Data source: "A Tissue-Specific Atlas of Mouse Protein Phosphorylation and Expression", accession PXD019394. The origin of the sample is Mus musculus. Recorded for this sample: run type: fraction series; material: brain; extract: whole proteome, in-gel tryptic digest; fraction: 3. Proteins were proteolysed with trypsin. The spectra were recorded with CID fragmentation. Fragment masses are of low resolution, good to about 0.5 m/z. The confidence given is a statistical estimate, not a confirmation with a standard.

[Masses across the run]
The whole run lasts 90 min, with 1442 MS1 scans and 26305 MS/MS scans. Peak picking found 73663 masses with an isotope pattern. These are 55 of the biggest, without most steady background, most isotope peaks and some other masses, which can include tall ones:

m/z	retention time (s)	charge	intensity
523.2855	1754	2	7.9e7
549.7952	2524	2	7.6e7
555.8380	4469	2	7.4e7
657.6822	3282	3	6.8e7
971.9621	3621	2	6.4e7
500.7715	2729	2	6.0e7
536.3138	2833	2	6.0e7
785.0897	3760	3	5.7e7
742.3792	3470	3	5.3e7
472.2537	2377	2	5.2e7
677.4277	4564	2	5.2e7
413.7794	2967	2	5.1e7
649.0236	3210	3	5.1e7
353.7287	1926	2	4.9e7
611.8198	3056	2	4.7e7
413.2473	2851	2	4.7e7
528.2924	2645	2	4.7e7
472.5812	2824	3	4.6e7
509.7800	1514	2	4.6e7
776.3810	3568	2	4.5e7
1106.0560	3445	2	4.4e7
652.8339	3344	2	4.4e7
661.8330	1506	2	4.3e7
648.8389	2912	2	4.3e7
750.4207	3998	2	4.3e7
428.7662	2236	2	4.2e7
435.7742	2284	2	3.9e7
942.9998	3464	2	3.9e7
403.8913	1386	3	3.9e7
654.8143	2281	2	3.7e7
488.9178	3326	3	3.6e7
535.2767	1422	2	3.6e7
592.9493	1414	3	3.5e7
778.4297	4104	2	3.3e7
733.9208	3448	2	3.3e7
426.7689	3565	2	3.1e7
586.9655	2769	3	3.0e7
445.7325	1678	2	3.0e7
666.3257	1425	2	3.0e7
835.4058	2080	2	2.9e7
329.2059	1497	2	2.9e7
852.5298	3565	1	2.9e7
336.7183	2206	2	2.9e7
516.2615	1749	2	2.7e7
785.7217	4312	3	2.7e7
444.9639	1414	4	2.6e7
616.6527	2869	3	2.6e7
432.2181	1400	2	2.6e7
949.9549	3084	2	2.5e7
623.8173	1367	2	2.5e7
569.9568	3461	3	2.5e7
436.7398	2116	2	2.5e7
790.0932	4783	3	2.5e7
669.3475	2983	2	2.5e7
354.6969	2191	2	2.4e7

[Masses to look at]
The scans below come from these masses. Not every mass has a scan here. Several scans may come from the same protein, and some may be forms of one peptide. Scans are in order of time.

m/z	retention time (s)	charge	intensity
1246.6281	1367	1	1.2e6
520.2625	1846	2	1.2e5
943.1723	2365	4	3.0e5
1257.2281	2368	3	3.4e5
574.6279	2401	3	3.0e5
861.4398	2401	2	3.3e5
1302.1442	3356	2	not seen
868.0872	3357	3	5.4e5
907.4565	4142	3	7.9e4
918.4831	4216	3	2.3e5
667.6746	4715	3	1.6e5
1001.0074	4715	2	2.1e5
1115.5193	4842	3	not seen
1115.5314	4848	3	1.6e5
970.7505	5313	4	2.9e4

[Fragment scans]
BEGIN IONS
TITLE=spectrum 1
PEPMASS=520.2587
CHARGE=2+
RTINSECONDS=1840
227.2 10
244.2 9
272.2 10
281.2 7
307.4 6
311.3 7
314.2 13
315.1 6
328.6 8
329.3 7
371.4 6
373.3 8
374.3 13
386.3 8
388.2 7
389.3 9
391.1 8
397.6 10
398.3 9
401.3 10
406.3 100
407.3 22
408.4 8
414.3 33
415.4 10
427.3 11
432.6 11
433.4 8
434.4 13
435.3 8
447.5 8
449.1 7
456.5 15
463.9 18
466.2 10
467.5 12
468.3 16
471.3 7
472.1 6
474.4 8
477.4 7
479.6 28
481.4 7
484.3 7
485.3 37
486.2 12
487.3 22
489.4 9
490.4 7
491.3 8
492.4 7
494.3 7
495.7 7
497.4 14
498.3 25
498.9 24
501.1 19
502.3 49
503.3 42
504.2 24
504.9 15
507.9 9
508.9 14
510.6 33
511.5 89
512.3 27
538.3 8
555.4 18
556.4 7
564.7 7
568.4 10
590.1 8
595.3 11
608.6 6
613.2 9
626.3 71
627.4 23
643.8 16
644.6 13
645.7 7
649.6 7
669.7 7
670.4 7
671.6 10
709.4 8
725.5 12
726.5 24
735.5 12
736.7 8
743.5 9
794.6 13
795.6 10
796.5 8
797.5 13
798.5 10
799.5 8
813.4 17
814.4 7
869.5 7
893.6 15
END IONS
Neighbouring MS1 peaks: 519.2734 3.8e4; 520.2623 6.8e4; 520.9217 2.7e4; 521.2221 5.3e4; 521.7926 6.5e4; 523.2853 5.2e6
Best candidate: GADAVAQISAH (99%)
Assignments:
m/z 227.2: y2+
m/z 244.2: b3+
m/z 314.2: y3+
m/z 386.3: a5+
m/z 414.3: b5+
m/z 415.4: b5+ 13C
m/z 427.3: y4+
m/z 456.5: y9++
m/z 485.3: b6+
m/z 486.2: b6+ 13C
m/z 511.5: precursor-H2O++
m/z 538.3: y5-NH3+
m/z 555.4: y5+
m/z 556.4: y5+ 13C
m/z 595.3: b7-H2O+
m/z 626.3: y6+
m/z 627.4: y6+ 13C
m/z 709.4: b8-NH3+
m/z 725.5: y7+
m/z 726.5: b8+
m/z 813.4: b9+
m/z 814.4: b9+ 13C

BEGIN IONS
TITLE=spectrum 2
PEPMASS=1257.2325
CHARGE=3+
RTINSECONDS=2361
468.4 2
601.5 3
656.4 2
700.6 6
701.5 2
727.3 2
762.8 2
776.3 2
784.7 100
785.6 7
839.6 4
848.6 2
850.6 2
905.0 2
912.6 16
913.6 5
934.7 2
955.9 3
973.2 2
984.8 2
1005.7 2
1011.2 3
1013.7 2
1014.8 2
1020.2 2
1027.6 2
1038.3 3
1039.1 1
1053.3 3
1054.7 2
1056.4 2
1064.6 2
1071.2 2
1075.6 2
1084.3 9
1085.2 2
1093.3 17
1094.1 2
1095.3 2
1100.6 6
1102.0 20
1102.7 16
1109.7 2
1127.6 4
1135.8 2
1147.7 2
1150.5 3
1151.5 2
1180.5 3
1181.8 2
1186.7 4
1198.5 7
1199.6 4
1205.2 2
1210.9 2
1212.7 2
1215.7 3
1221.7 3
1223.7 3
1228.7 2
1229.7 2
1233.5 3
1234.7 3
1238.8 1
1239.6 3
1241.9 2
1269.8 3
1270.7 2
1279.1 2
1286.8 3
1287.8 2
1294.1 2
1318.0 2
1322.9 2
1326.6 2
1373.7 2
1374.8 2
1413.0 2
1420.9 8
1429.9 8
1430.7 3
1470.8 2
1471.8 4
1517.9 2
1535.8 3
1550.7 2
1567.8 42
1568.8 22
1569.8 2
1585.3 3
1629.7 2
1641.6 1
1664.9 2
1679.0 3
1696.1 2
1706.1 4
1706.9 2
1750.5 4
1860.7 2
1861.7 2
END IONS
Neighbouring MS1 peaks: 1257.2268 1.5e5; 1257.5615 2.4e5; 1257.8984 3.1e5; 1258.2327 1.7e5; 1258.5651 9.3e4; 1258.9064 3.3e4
Best candidate: EGAHTSGASEEAAAGSSESGSTLQPPSADSTPDVNQSPR (99%)
Assignments:
m/z 601.5: y5+
m/z 700.6: y6+
m/z 701.5: y6+ 13C
m/z 784.7: y15++
m/z 912.6: y8+
m/z 913.6: y8+ 13C
m/z 1027.6: y20++
m/z 1056.4: b11+
m/z 1071.2: y21++
m/z 1093.3: b24-H2O++
m/z 1100.6: y10+
m/z 1102.0: b24++
m/z 1127.6: b12+
m/z 1150.5: b25++
m/z 1180.5: b13-H2O+
m/z 1198.5: b13+
m/z 1199.6: b13+ 13C
m/z 1215.7: y11+
m/z 1373.7: y13+
m/z 1374.8: y13+ 13C
m/z 1420.9: b31-H2O++
m/z 1429.9: b31++
m/z 1535.8: b33++
m/z 1567.8: y15+
m/z 1568.8: y15+ 13C
m/z 1696.1: y16+
m/z 1860.7: b21+
m/z 1861.7: b21+ 13C

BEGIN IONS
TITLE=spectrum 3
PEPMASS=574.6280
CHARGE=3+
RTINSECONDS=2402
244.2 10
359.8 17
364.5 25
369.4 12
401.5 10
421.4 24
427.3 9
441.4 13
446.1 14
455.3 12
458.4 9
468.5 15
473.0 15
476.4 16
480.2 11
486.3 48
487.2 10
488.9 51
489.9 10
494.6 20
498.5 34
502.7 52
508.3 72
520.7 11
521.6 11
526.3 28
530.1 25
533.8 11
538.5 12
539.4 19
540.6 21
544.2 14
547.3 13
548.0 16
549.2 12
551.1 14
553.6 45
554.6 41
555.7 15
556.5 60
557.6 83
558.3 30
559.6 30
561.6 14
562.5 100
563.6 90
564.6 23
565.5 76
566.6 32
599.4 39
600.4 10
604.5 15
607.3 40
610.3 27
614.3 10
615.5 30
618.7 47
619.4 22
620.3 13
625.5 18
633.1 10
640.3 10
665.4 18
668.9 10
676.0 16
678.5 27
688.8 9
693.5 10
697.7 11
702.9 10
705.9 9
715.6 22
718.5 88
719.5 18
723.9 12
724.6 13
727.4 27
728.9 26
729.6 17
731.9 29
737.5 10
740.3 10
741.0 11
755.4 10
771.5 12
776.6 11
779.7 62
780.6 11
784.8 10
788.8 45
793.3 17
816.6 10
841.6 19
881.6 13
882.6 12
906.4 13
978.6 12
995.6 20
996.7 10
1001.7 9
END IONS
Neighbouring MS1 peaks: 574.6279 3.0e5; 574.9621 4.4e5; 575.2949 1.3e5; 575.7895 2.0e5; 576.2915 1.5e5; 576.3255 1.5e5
Best candidate: DKEILQNYNQSLEK (99%)
Assignments:
m/z 244.2: b2+
m/z 364.5: b6++
m/z 421.4: b7++
m/z 441.4: y7++
m/z 476.4: y4+
m/z 486.3: b4+
m/z 487.2: b4+ 13C
m/z 498.5: y8++
m/z 502.7: b8++
m/z 562.5: y9++
m/z 599.4: b5+
m/z 600.4: b5+ 13C
m/z 604.5: y5+
m/z 618.7: y10++
m/z 718.5: y6+
m/z 719.5: y6+ 13C
m/z 723.9: b12++
m/z 727.4: b6+
m/z 788.8: b13++
m/z 841.6: b7+
m/z 881.6: y7+
m/z 995.6: y8+
m/z 996.7: y8+ 13C

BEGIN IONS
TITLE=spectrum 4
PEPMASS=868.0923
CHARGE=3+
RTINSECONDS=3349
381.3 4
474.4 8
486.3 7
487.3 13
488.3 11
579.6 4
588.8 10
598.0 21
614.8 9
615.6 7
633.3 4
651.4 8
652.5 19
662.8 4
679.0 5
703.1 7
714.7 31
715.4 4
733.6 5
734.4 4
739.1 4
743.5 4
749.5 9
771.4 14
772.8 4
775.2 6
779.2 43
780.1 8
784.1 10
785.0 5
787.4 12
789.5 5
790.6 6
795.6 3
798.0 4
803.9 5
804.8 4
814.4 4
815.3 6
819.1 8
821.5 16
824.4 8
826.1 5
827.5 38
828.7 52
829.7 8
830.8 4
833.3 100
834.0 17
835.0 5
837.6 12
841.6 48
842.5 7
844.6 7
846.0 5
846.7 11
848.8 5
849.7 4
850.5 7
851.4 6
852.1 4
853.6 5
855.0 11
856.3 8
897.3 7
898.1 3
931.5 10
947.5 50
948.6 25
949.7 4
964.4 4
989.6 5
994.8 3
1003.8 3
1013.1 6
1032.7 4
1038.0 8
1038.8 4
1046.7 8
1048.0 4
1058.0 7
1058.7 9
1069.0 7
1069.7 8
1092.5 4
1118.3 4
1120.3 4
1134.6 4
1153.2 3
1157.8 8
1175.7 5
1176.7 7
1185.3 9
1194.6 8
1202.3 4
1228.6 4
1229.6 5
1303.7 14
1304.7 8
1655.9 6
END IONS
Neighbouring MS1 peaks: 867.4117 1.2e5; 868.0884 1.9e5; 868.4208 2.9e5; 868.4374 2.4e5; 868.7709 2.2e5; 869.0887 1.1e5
Best candidate: GPAPAGGPAPAEALAQAEVPAQYPSER (90%)
Assignments:
m/z 487.3: b12++
m/z 588.8: y10++
m/z 614.8: b15++
m/z 633.3: y5-H2O+
m/z 651.4: y5+
m/z 714.7: b17++
m/z 779.2: b18++ or y6+
m/z 828.7: b19++
m/z 844.6: b11+
m/z 850.5: y7+
m/z 947.5: y8+
m/z 948.6: y8+ 13C
m/z 1046.7: y9+
m/z 1048.0: y20++
m/z 1175.7: y10+
m/z 1229.6: y11-NH3+
m/z 1655.9: b19+

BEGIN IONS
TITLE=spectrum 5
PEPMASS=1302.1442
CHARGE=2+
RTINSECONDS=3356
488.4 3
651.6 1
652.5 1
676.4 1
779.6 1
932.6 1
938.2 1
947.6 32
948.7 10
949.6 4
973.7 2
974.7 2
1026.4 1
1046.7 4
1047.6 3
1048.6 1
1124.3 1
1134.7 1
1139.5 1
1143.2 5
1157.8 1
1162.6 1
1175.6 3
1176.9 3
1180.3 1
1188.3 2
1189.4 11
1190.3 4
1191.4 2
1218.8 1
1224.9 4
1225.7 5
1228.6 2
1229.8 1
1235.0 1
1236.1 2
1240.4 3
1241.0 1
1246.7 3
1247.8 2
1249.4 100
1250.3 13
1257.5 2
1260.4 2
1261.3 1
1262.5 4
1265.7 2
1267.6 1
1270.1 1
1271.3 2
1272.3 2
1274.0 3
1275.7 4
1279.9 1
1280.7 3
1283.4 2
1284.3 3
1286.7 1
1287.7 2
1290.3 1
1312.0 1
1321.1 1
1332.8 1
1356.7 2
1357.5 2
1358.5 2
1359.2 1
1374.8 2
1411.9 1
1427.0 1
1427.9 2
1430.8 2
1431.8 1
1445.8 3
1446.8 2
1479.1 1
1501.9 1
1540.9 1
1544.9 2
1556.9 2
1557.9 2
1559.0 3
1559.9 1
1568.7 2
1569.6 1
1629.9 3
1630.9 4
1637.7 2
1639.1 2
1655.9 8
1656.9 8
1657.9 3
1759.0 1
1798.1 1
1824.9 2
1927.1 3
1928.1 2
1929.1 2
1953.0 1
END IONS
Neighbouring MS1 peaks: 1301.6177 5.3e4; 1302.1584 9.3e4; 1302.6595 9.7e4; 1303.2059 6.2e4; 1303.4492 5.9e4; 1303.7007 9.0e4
Best candidate: GPAPAGGPAPAEALAQAEVPAQYPSER with an M+1 precursor (65%); GPAPAGGPAPAEALAQ[Deamidated]AEVPAQYPSER (30%)
Deamidation and a 13C precursor both add about 1 Da.
Assignments for the first candidate:
m/z 488.4: y4+
m/z 947.6: y8+
m/z 948.7: y8+ 13C
m/z 1046.7: y9+
m/z 1047.6: y9+ 13C
m/z 1175.6: y10+
m/z 1189.4: y24++
m/z 1246.7: y11+
m/z 1247.8: y11+ 13C
m/z 1445.8: y13+
m/z 1446.8: y13+ 13C
m/z 1559.0: y14+
m/z 1559.9: y14+ 13C
m/z 1629.9: y15+
m/z 1655.9: b19+
m/z 1656.9: b19+ 13C
m/z 1927.1: y18+
m/z 1928.1: y18+ 13C

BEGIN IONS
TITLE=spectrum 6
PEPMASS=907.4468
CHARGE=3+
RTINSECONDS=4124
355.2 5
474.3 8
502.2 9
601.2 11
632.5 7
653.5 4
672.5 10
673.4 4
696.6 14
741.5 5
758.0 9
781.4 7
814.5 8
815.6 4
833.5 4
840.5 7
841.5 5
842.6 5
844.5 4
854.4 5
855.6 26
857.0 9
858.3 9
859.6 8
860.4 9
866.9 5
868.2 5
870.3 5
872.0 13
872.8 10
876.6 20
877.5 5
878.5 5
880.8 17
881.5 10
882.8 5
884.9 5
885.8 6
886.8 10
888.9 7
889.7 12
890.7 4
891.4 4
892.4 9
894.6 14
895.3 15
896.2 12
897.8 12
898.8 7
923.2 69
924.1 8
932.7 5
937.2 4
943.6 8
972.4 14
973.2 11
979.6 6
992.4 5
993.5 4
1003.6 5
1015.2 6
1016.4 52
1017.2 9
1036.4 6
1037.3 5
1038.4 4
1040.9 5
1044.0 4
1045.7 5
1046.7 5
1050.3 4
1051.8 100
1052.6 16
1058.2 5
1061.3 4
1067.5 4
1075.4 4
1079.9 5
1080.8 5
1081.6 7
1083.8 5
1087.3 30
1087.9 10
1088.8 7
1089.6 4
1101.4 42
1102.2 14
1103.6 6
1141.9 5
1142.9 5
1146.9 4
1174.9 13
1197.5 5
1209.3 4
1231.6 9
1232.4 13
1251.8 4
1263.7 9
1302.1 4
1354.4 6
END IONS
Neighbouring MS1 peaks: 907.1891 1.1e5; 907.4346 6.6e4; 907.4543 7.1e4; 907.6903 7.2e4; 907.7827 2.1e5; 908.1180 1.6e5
Best candidate: EENFVASVGPEGIKPVFDLGETEEK (99%)
Assignments:
m/z 502.2: b4-H2O+
m/z 601.2: b5-H2O+
m/z 696.6: y12++
m/z 781.4: y14++
m/z 876.6: b8+
m/z 877.5: b8+ 13C
m/z 894.6: y16++
m/z 923.2: y17++
m/z 972.4: y18++
m/z 1015.2: b19++
m/z 1016.4: y19++
m/z 1051.8: y20++
m/z 1067.5: y9+
m/z 1101.4: y21++
m/z 1174.9: y22++
m/z 1231.6: y23++
m/z 1263.7: y11+

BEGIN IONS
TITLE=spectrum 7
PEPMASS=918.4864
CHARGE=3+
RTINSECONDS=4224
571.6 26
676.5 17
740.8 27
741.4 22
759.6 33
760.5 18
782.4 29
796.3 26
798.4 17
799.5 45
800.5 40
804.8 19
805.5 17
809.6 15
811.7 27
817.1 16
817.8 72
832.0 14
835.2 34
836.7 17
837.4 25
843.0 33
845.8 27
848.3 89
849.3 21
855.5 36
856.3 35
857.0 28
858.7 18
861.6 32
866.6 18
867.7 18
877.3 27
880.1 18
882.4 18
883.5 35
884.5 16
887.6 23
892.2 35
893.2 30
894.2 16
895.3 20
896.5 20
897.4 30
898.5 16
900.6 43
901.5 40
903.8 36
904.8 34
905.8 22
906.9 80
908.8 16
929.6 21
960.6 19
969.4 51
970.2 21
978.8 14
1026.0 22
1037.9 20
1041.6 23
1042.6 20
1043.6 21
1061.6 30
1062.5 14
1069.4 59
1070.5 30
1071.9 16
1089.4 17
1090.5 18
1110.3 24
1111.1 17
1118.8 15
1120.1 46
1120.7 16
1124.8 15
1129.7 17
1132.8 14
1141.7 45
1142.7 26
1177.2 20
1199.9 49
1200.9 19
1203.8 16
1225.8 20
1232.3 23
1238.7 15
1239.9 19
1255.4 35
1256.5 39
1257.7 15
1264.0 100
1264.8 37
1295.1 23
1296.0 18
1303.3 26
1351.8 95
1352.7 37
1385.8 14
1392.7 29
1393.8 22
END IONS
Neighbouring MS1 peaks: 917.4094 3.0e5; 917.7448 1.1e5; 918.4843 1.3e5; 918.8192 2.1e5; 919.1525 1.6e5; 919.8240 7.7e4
Best candidate: QVQC[Carbamidomethyl]TSLLESQKPLPDAVLEELQK (99%)
Assignments:
m/z 676.5: y12++
m/z 740.8: y13++
m/z 759.6: y6+
m/z 760.5: y6+ 13C
m/z 804.8: y14++
m/z 843.0: y22+++
m/z 848.3: y15++
m/z 855.5: b15++
m/z 858.7: y7+
m/z 929.6: y8+
m/z 969.4: y17++
m/z 1026.0: y18++
m/z 1069.4: y19++
m/z 1120.1: y20++
m/z 1141.7: y10+
m/z 1142.7: y10+ 13C
m/z 1199.9: y21++
m/z 1264.0: y22++
m/z 1351.8: y12+
m/z 1352.7: y12+ 13C

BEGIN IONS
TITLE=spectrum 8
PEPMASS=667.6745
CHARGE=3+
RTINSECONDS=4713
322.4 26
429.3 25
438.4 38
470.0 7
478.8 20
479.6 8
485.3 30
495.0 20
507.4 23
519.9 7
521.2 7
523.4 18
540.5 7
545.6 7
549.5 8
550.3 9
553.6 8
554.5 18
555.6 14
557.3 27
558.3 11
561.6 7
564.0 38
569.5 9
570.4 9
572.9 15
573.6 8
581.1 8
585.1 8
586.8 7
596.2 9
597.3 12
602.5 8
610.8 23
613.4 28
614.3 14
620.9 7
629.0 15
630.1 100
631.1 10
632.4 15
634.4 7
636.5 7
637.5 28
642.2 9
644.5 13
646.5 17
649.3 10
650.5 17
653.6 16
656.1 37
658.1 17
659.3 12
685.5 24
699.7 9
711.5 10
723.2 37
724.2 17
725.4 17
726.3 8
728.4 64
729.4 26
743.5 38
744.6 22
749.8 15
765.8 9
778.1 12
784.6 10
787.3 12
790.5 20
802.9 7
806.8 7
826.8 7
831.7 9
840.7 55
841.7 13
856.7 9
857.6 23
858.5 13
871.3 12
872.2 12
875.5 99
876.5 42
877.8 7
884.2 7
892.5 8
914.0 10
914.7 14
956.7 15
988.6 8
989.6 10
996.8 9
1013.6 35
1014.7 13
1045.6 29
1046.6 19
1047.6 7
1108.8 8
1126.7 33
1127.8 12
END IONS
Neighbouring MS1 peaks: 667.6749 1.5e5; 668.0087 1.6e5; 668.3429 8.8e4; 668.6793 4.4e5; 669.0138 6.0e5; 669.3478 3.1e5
Best candidate: LSDLQSVNVGLFDQYFR (99%)
Assignments:
m/z 322.4: y2+
m/z 429.3: b4+ or b8++
m/z 438.4: y6++
m/z 470.0: b9-H2O++
m/z 478.8: b9++
m/z 485.3: y3+
m/z 495.0: y7++
m/z 507.4: b10++
m/z 523.4: y8++
m/z 557.3: b5+
m/z 558.3: b5+ 13C
m/z 564.0: b11++
m/z 572.9: y9++
m/z 613.4: y4+
m/z 614.3: y4+ 13C
m/z 620.9: y10-H2O++
m/z 630.1: y10++
m/z 637.5: b12++
m/z 644.5: b6+
m/z 723.2: y12++
m/z 728.4: y5+
m/z 729.4: y5+ 13C
m/z 743.5: b7+
m/z 744.6: b7+ 13C
m/z 840.7: b15++
m/z 857.6: b8+
m/z 875.5: y6+
m/z 876.5: y6+ 13C
m/z 914.0: b16++
m/z 956.7: b9+
m/z 988.6: y7+
m/z 1013.6: b10+
m/z 1014.7: b10+ 13C
m/z 1045.6: y8+
m/z 1046.6: y8+ 13C
m/z 1108.8: b11-H2O+
m/z 1126.7: b11+
m/z 1127.8: b11+ 13C

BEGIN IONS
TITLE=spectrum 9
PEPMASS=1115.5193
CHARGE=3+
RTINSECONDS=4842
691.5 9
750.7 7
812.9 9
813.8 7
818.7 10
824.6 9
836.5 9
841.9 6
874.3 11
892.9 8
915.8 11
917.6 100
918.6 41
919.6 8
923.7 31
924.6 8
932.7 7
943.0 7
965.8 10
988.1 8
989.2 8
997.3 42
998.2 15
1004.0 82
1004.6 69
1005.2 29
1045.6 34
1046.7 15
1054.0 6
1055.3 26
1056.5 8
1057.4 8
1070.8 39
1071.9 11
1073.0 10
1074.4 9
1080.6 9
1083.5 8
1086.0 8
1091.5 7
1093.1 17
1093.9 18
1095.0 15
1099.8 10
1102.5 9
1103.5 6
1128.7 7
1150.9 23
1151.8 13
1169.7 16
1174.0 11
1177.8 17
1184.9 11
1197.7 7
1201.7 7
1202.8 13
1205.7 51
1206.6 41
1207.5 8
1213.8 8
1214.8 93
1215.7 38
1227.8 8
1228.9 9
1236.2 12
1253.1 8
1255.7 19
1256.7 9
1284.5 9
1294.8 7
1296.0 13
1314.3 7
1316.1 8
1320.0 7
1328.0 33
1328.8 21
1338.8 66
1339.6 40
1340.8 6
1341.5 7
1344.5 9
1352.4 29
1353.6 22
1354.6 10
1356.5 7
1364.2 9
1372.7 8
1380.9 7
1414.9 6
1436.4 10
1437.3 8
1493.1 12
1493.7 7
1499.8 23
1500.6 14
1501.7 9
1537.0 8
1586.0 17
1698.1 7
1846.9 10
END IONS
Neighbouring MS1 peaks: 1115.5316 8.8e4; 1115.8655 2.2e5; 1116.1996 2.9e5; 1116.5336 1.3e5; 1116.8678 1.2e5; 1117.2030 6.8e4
Best candidate: YPLEDHPEFPLPPDVVFFC[Carbamidomethyl]QPEGC[Carbamidomethyl]LSVR (90%)
Assignments:
m/z 691.5: y6+
m/z 824.6: b14++
m/z 874.3: b15++
m/z 917.6: y8+
m/z 918.6: y8+ 13C
m/z 923.7: b16++
m/z 988.1: b17-H2O++
m/z 997.3: b17++
m/z 1004.0: y17++
m/z 1045.6: y9+
m/z 1046.7: y9+ 13C
m/z 1070.8: b18++
m/z 1128.7: b9+
m/z 1150.9: b19++
m/z 1197.7: a10+
m/z 1205.7: y10+
m/z 1206.6: y10+ 13C
m/z 1214.8: b20++
m/z 1296.0: y22++
m/z 1328.0: b22++
m/z 1338.8: b11+
m/z 1339.6: b11+ 13C
m/z 1356.5: b23++
m/z 1364.2: y23++
m/z 1436.4: b24++
m/z 1493.1: b25++
m/z 1499.8: y12+
m/z 1500.6: y12+ 13C
m/z 1586.0: b27++
m/z 1698.1: y14+

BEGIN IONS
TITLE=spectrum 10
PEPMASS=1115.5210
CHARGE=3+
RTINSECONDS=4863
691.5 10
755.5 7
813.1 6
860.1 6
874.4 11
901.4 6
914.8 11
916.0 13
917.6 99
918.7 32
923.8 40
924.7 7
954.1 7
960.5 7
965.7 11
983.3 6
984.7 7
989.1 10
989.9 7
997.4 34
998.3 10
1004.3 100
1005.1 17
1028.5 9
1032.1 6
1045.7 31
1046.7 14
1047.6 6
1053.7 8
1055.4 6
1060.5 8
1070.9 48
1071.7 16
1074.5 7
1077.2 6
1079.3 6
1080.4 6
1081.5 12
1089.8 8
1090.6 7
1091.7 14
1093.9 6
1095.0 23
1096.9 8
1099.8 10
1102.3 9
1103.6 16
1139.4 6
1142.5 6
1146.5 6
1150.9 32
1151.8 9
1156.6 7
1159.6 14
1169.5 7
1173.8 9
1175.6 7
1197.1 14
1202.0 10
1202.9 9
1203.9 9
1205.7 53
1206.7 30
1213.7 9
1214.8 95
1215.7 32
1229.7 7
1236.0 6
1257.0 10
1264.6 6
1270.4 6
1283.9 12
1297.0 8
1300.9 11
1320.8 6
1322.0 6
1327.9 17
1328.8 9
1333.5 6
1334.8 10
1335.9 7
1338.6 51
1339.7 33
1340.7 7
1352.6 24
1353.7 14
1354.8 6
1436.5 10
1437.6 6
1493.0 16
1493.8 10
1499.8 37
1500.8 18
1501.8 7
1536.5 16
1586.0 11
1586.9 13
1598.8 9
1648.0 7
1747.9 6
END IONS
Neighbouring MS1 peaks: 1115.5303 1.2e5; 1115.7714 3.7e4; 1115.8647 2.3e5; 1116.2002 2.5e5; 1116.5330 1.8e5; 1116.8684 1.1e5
The same precursor as scan 9 and at about the same time. Recurring here: scan 9's b25++, b27++, y6+, y8+, y9+, y10+, y12+ and y17++.
Best candidate: YPLEDHPEFPLPPDVVFFC[Carbamidomethyl]QPEGC[Carbamidomethyl]LSVR (90%)
Assignments:
m/z 691.5: y6+
m/z 755.5: b6+
m/z 914.8: b16-H2O++
m/z 917.6: y8+
m/z 918.7: y8+ 13C
m/z 923.8: b16++
m/z 997.4: b17++
m/z 1004.3: y17++
m/z 1028.5: y9-NH3+
m/z 1045.7: y9+
m/z 1046.7: y9+ 13C
m/z 1070.9: b18++
m/z 1150.9: b19++
m/z 1205.7: y10+
m/z 1206.7: y10+ 13C
m/z 1214.8: b20++
m/z 1320.8: b11-H2O+
m/z 1322.0: b11-H2O+ 13C
m/z 1327.9: b22++
m/z 1334.8: y11-H2O+
m/z 1335.9: y11-H2O+ 13C
m/z 1338.6: b11+
m/z 1339.7: b11+ 13C
m/z 1352.6: y11+
m/z 1353.7: y11+ 13C
m/z 1436.5: b24++
m/z 1493.0: b25++
m/z 1499.8: y12+
m/z 1500.8: y12+ 13C
m/z 1536.5: b26++
m/z 1586.0: b27++
m/z 1598.8: y13+
m/z 1648.0: b14+

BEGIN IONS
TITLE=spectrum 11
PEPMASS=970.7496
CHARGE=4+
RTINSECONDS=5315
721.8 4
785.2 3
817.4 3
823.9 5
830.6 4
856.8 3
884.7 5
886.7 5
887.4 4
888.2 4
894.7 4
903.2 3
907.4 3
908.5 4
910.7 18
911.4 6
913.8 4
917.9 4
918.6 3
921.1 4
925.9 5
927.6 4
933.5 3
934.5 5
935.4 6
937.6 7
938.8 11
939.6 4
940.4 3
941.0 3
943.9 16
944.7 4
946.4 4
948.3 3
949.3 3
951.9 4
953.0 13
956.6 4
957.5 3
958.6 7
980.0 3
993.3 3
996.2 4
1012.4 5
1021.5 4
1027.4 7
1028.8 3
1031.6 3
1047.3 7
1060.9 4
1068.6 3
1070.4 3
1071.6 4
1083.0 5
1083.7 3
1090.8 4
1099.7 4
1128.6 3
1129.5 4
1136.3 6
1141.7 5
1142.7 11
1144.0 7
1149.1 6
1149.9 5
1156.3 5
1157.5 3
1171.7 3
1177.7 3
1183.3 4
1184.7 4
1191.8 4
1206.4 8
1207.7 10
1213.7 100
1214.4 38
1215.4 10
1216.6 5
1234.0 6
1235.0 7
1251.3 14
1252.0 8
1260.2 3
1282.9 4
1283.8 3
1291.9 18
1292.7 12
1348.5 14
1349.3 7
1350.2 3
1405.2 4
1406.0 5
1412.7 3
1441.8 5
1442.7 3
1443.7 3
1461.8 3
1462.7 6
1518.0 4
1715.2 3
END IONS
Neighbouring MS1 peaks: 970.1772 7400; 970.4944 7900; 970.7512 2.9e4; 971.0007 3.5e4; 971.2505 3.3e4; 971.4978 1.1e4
Best candidate: KIPDEDFIILIDGLNEAEFHKPDYGDTIVSFLSK with an M+1 precursor (40%); KIPDEDFIILIDGLN[Deamidated]EAEFHKPDYGDTIVSFLSK (40%)
Deamidation and a 13C precursor both add about 1 Da.
Assignments for the first candidate:
m/z 938.8: b24+++
m/z 958.6: b8+
m/z 1071.6: b9+
m/z 1142.7: y30+++
m/z 1184.7: b10+
m/z 1213.7: y32+++
m/z 1251.3: y33+++
m/z 1291.9: y23++
m/z 1348.5: y24++
m/z 1412.7: b12+

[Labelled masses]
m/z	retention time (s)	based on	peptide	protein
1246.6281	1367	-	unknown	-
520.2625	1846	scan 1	GADAVAQISAH	Atp2b4
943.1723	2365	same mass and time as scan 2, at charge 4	EGAHTSGASEEAAAGSSESGSTLQPPSADSTPDVNQSPR	a variant or close relative of Madd
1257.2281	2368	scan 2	EGAHTSGASEEAAAGSSESGSTLQPPSADSTPDVNQSPR	a variant or close relative of Madd
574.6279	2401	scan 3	DKEILQNYNQSLEK	Skic3
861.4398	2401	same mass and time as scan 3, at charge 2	DKEILQNYNQSLEK	Skic3
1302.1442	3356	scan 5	GPAPAGGPAPAEALAQAEVPAQYPSER with an M+1 precursor (uncertain)	Nisch
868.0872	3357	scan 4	GPAPAGGPAPAEALAQAEVPAQYPSER	Nisch
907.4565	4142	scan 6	EENFVASVGPEGIKPVFDLGETEEK	a variant or close relative of Madd
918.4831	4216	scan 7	QVQC[Carbamidomethyl]TSLLESQKPLPDAVLEELQK	a variant or close relative of Skic3
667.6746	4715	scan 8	LSDLQSVNVGLFDQYFR	Nisch
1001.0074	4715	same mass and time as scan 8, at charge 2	LSDLQSVNVGLFDQYFR	Nisch
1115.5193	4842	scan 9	YPLEDHPEFPLPPDVVFFC[Carbamidomethyl]QPEGC[Carbamidomethyl]LSVR	Madd
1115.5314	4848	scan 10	YPLEDHPEFPLPPDVVFFC[Carbamidomethyl]QPEGC[Carbamidomethyl]LSVR	Madd
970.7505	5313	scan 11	KIPDEDFIILIDGLNEAEFHKPDYGDTIVSFLSK with an M+1 precursor (only a guess)	Tanc2, if the peptide is right

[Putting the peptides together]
- Scans 2, 6, 9 and 10: 3 peptides of MAP kinase-activating death domain protein (Madd, Q80U28) or of its close relatives.
- Scans 3 and 7: 2 peptides of Superkiller complex protein 3 (Skic3, F8VPK0) or of its close relatives.
- Scans 4, 5 and 8: 2 peptides of Nischarin (Nisch, Q80TM9). These scans cover residues 1173-1199 and 1318-1334 of its 1593 residues.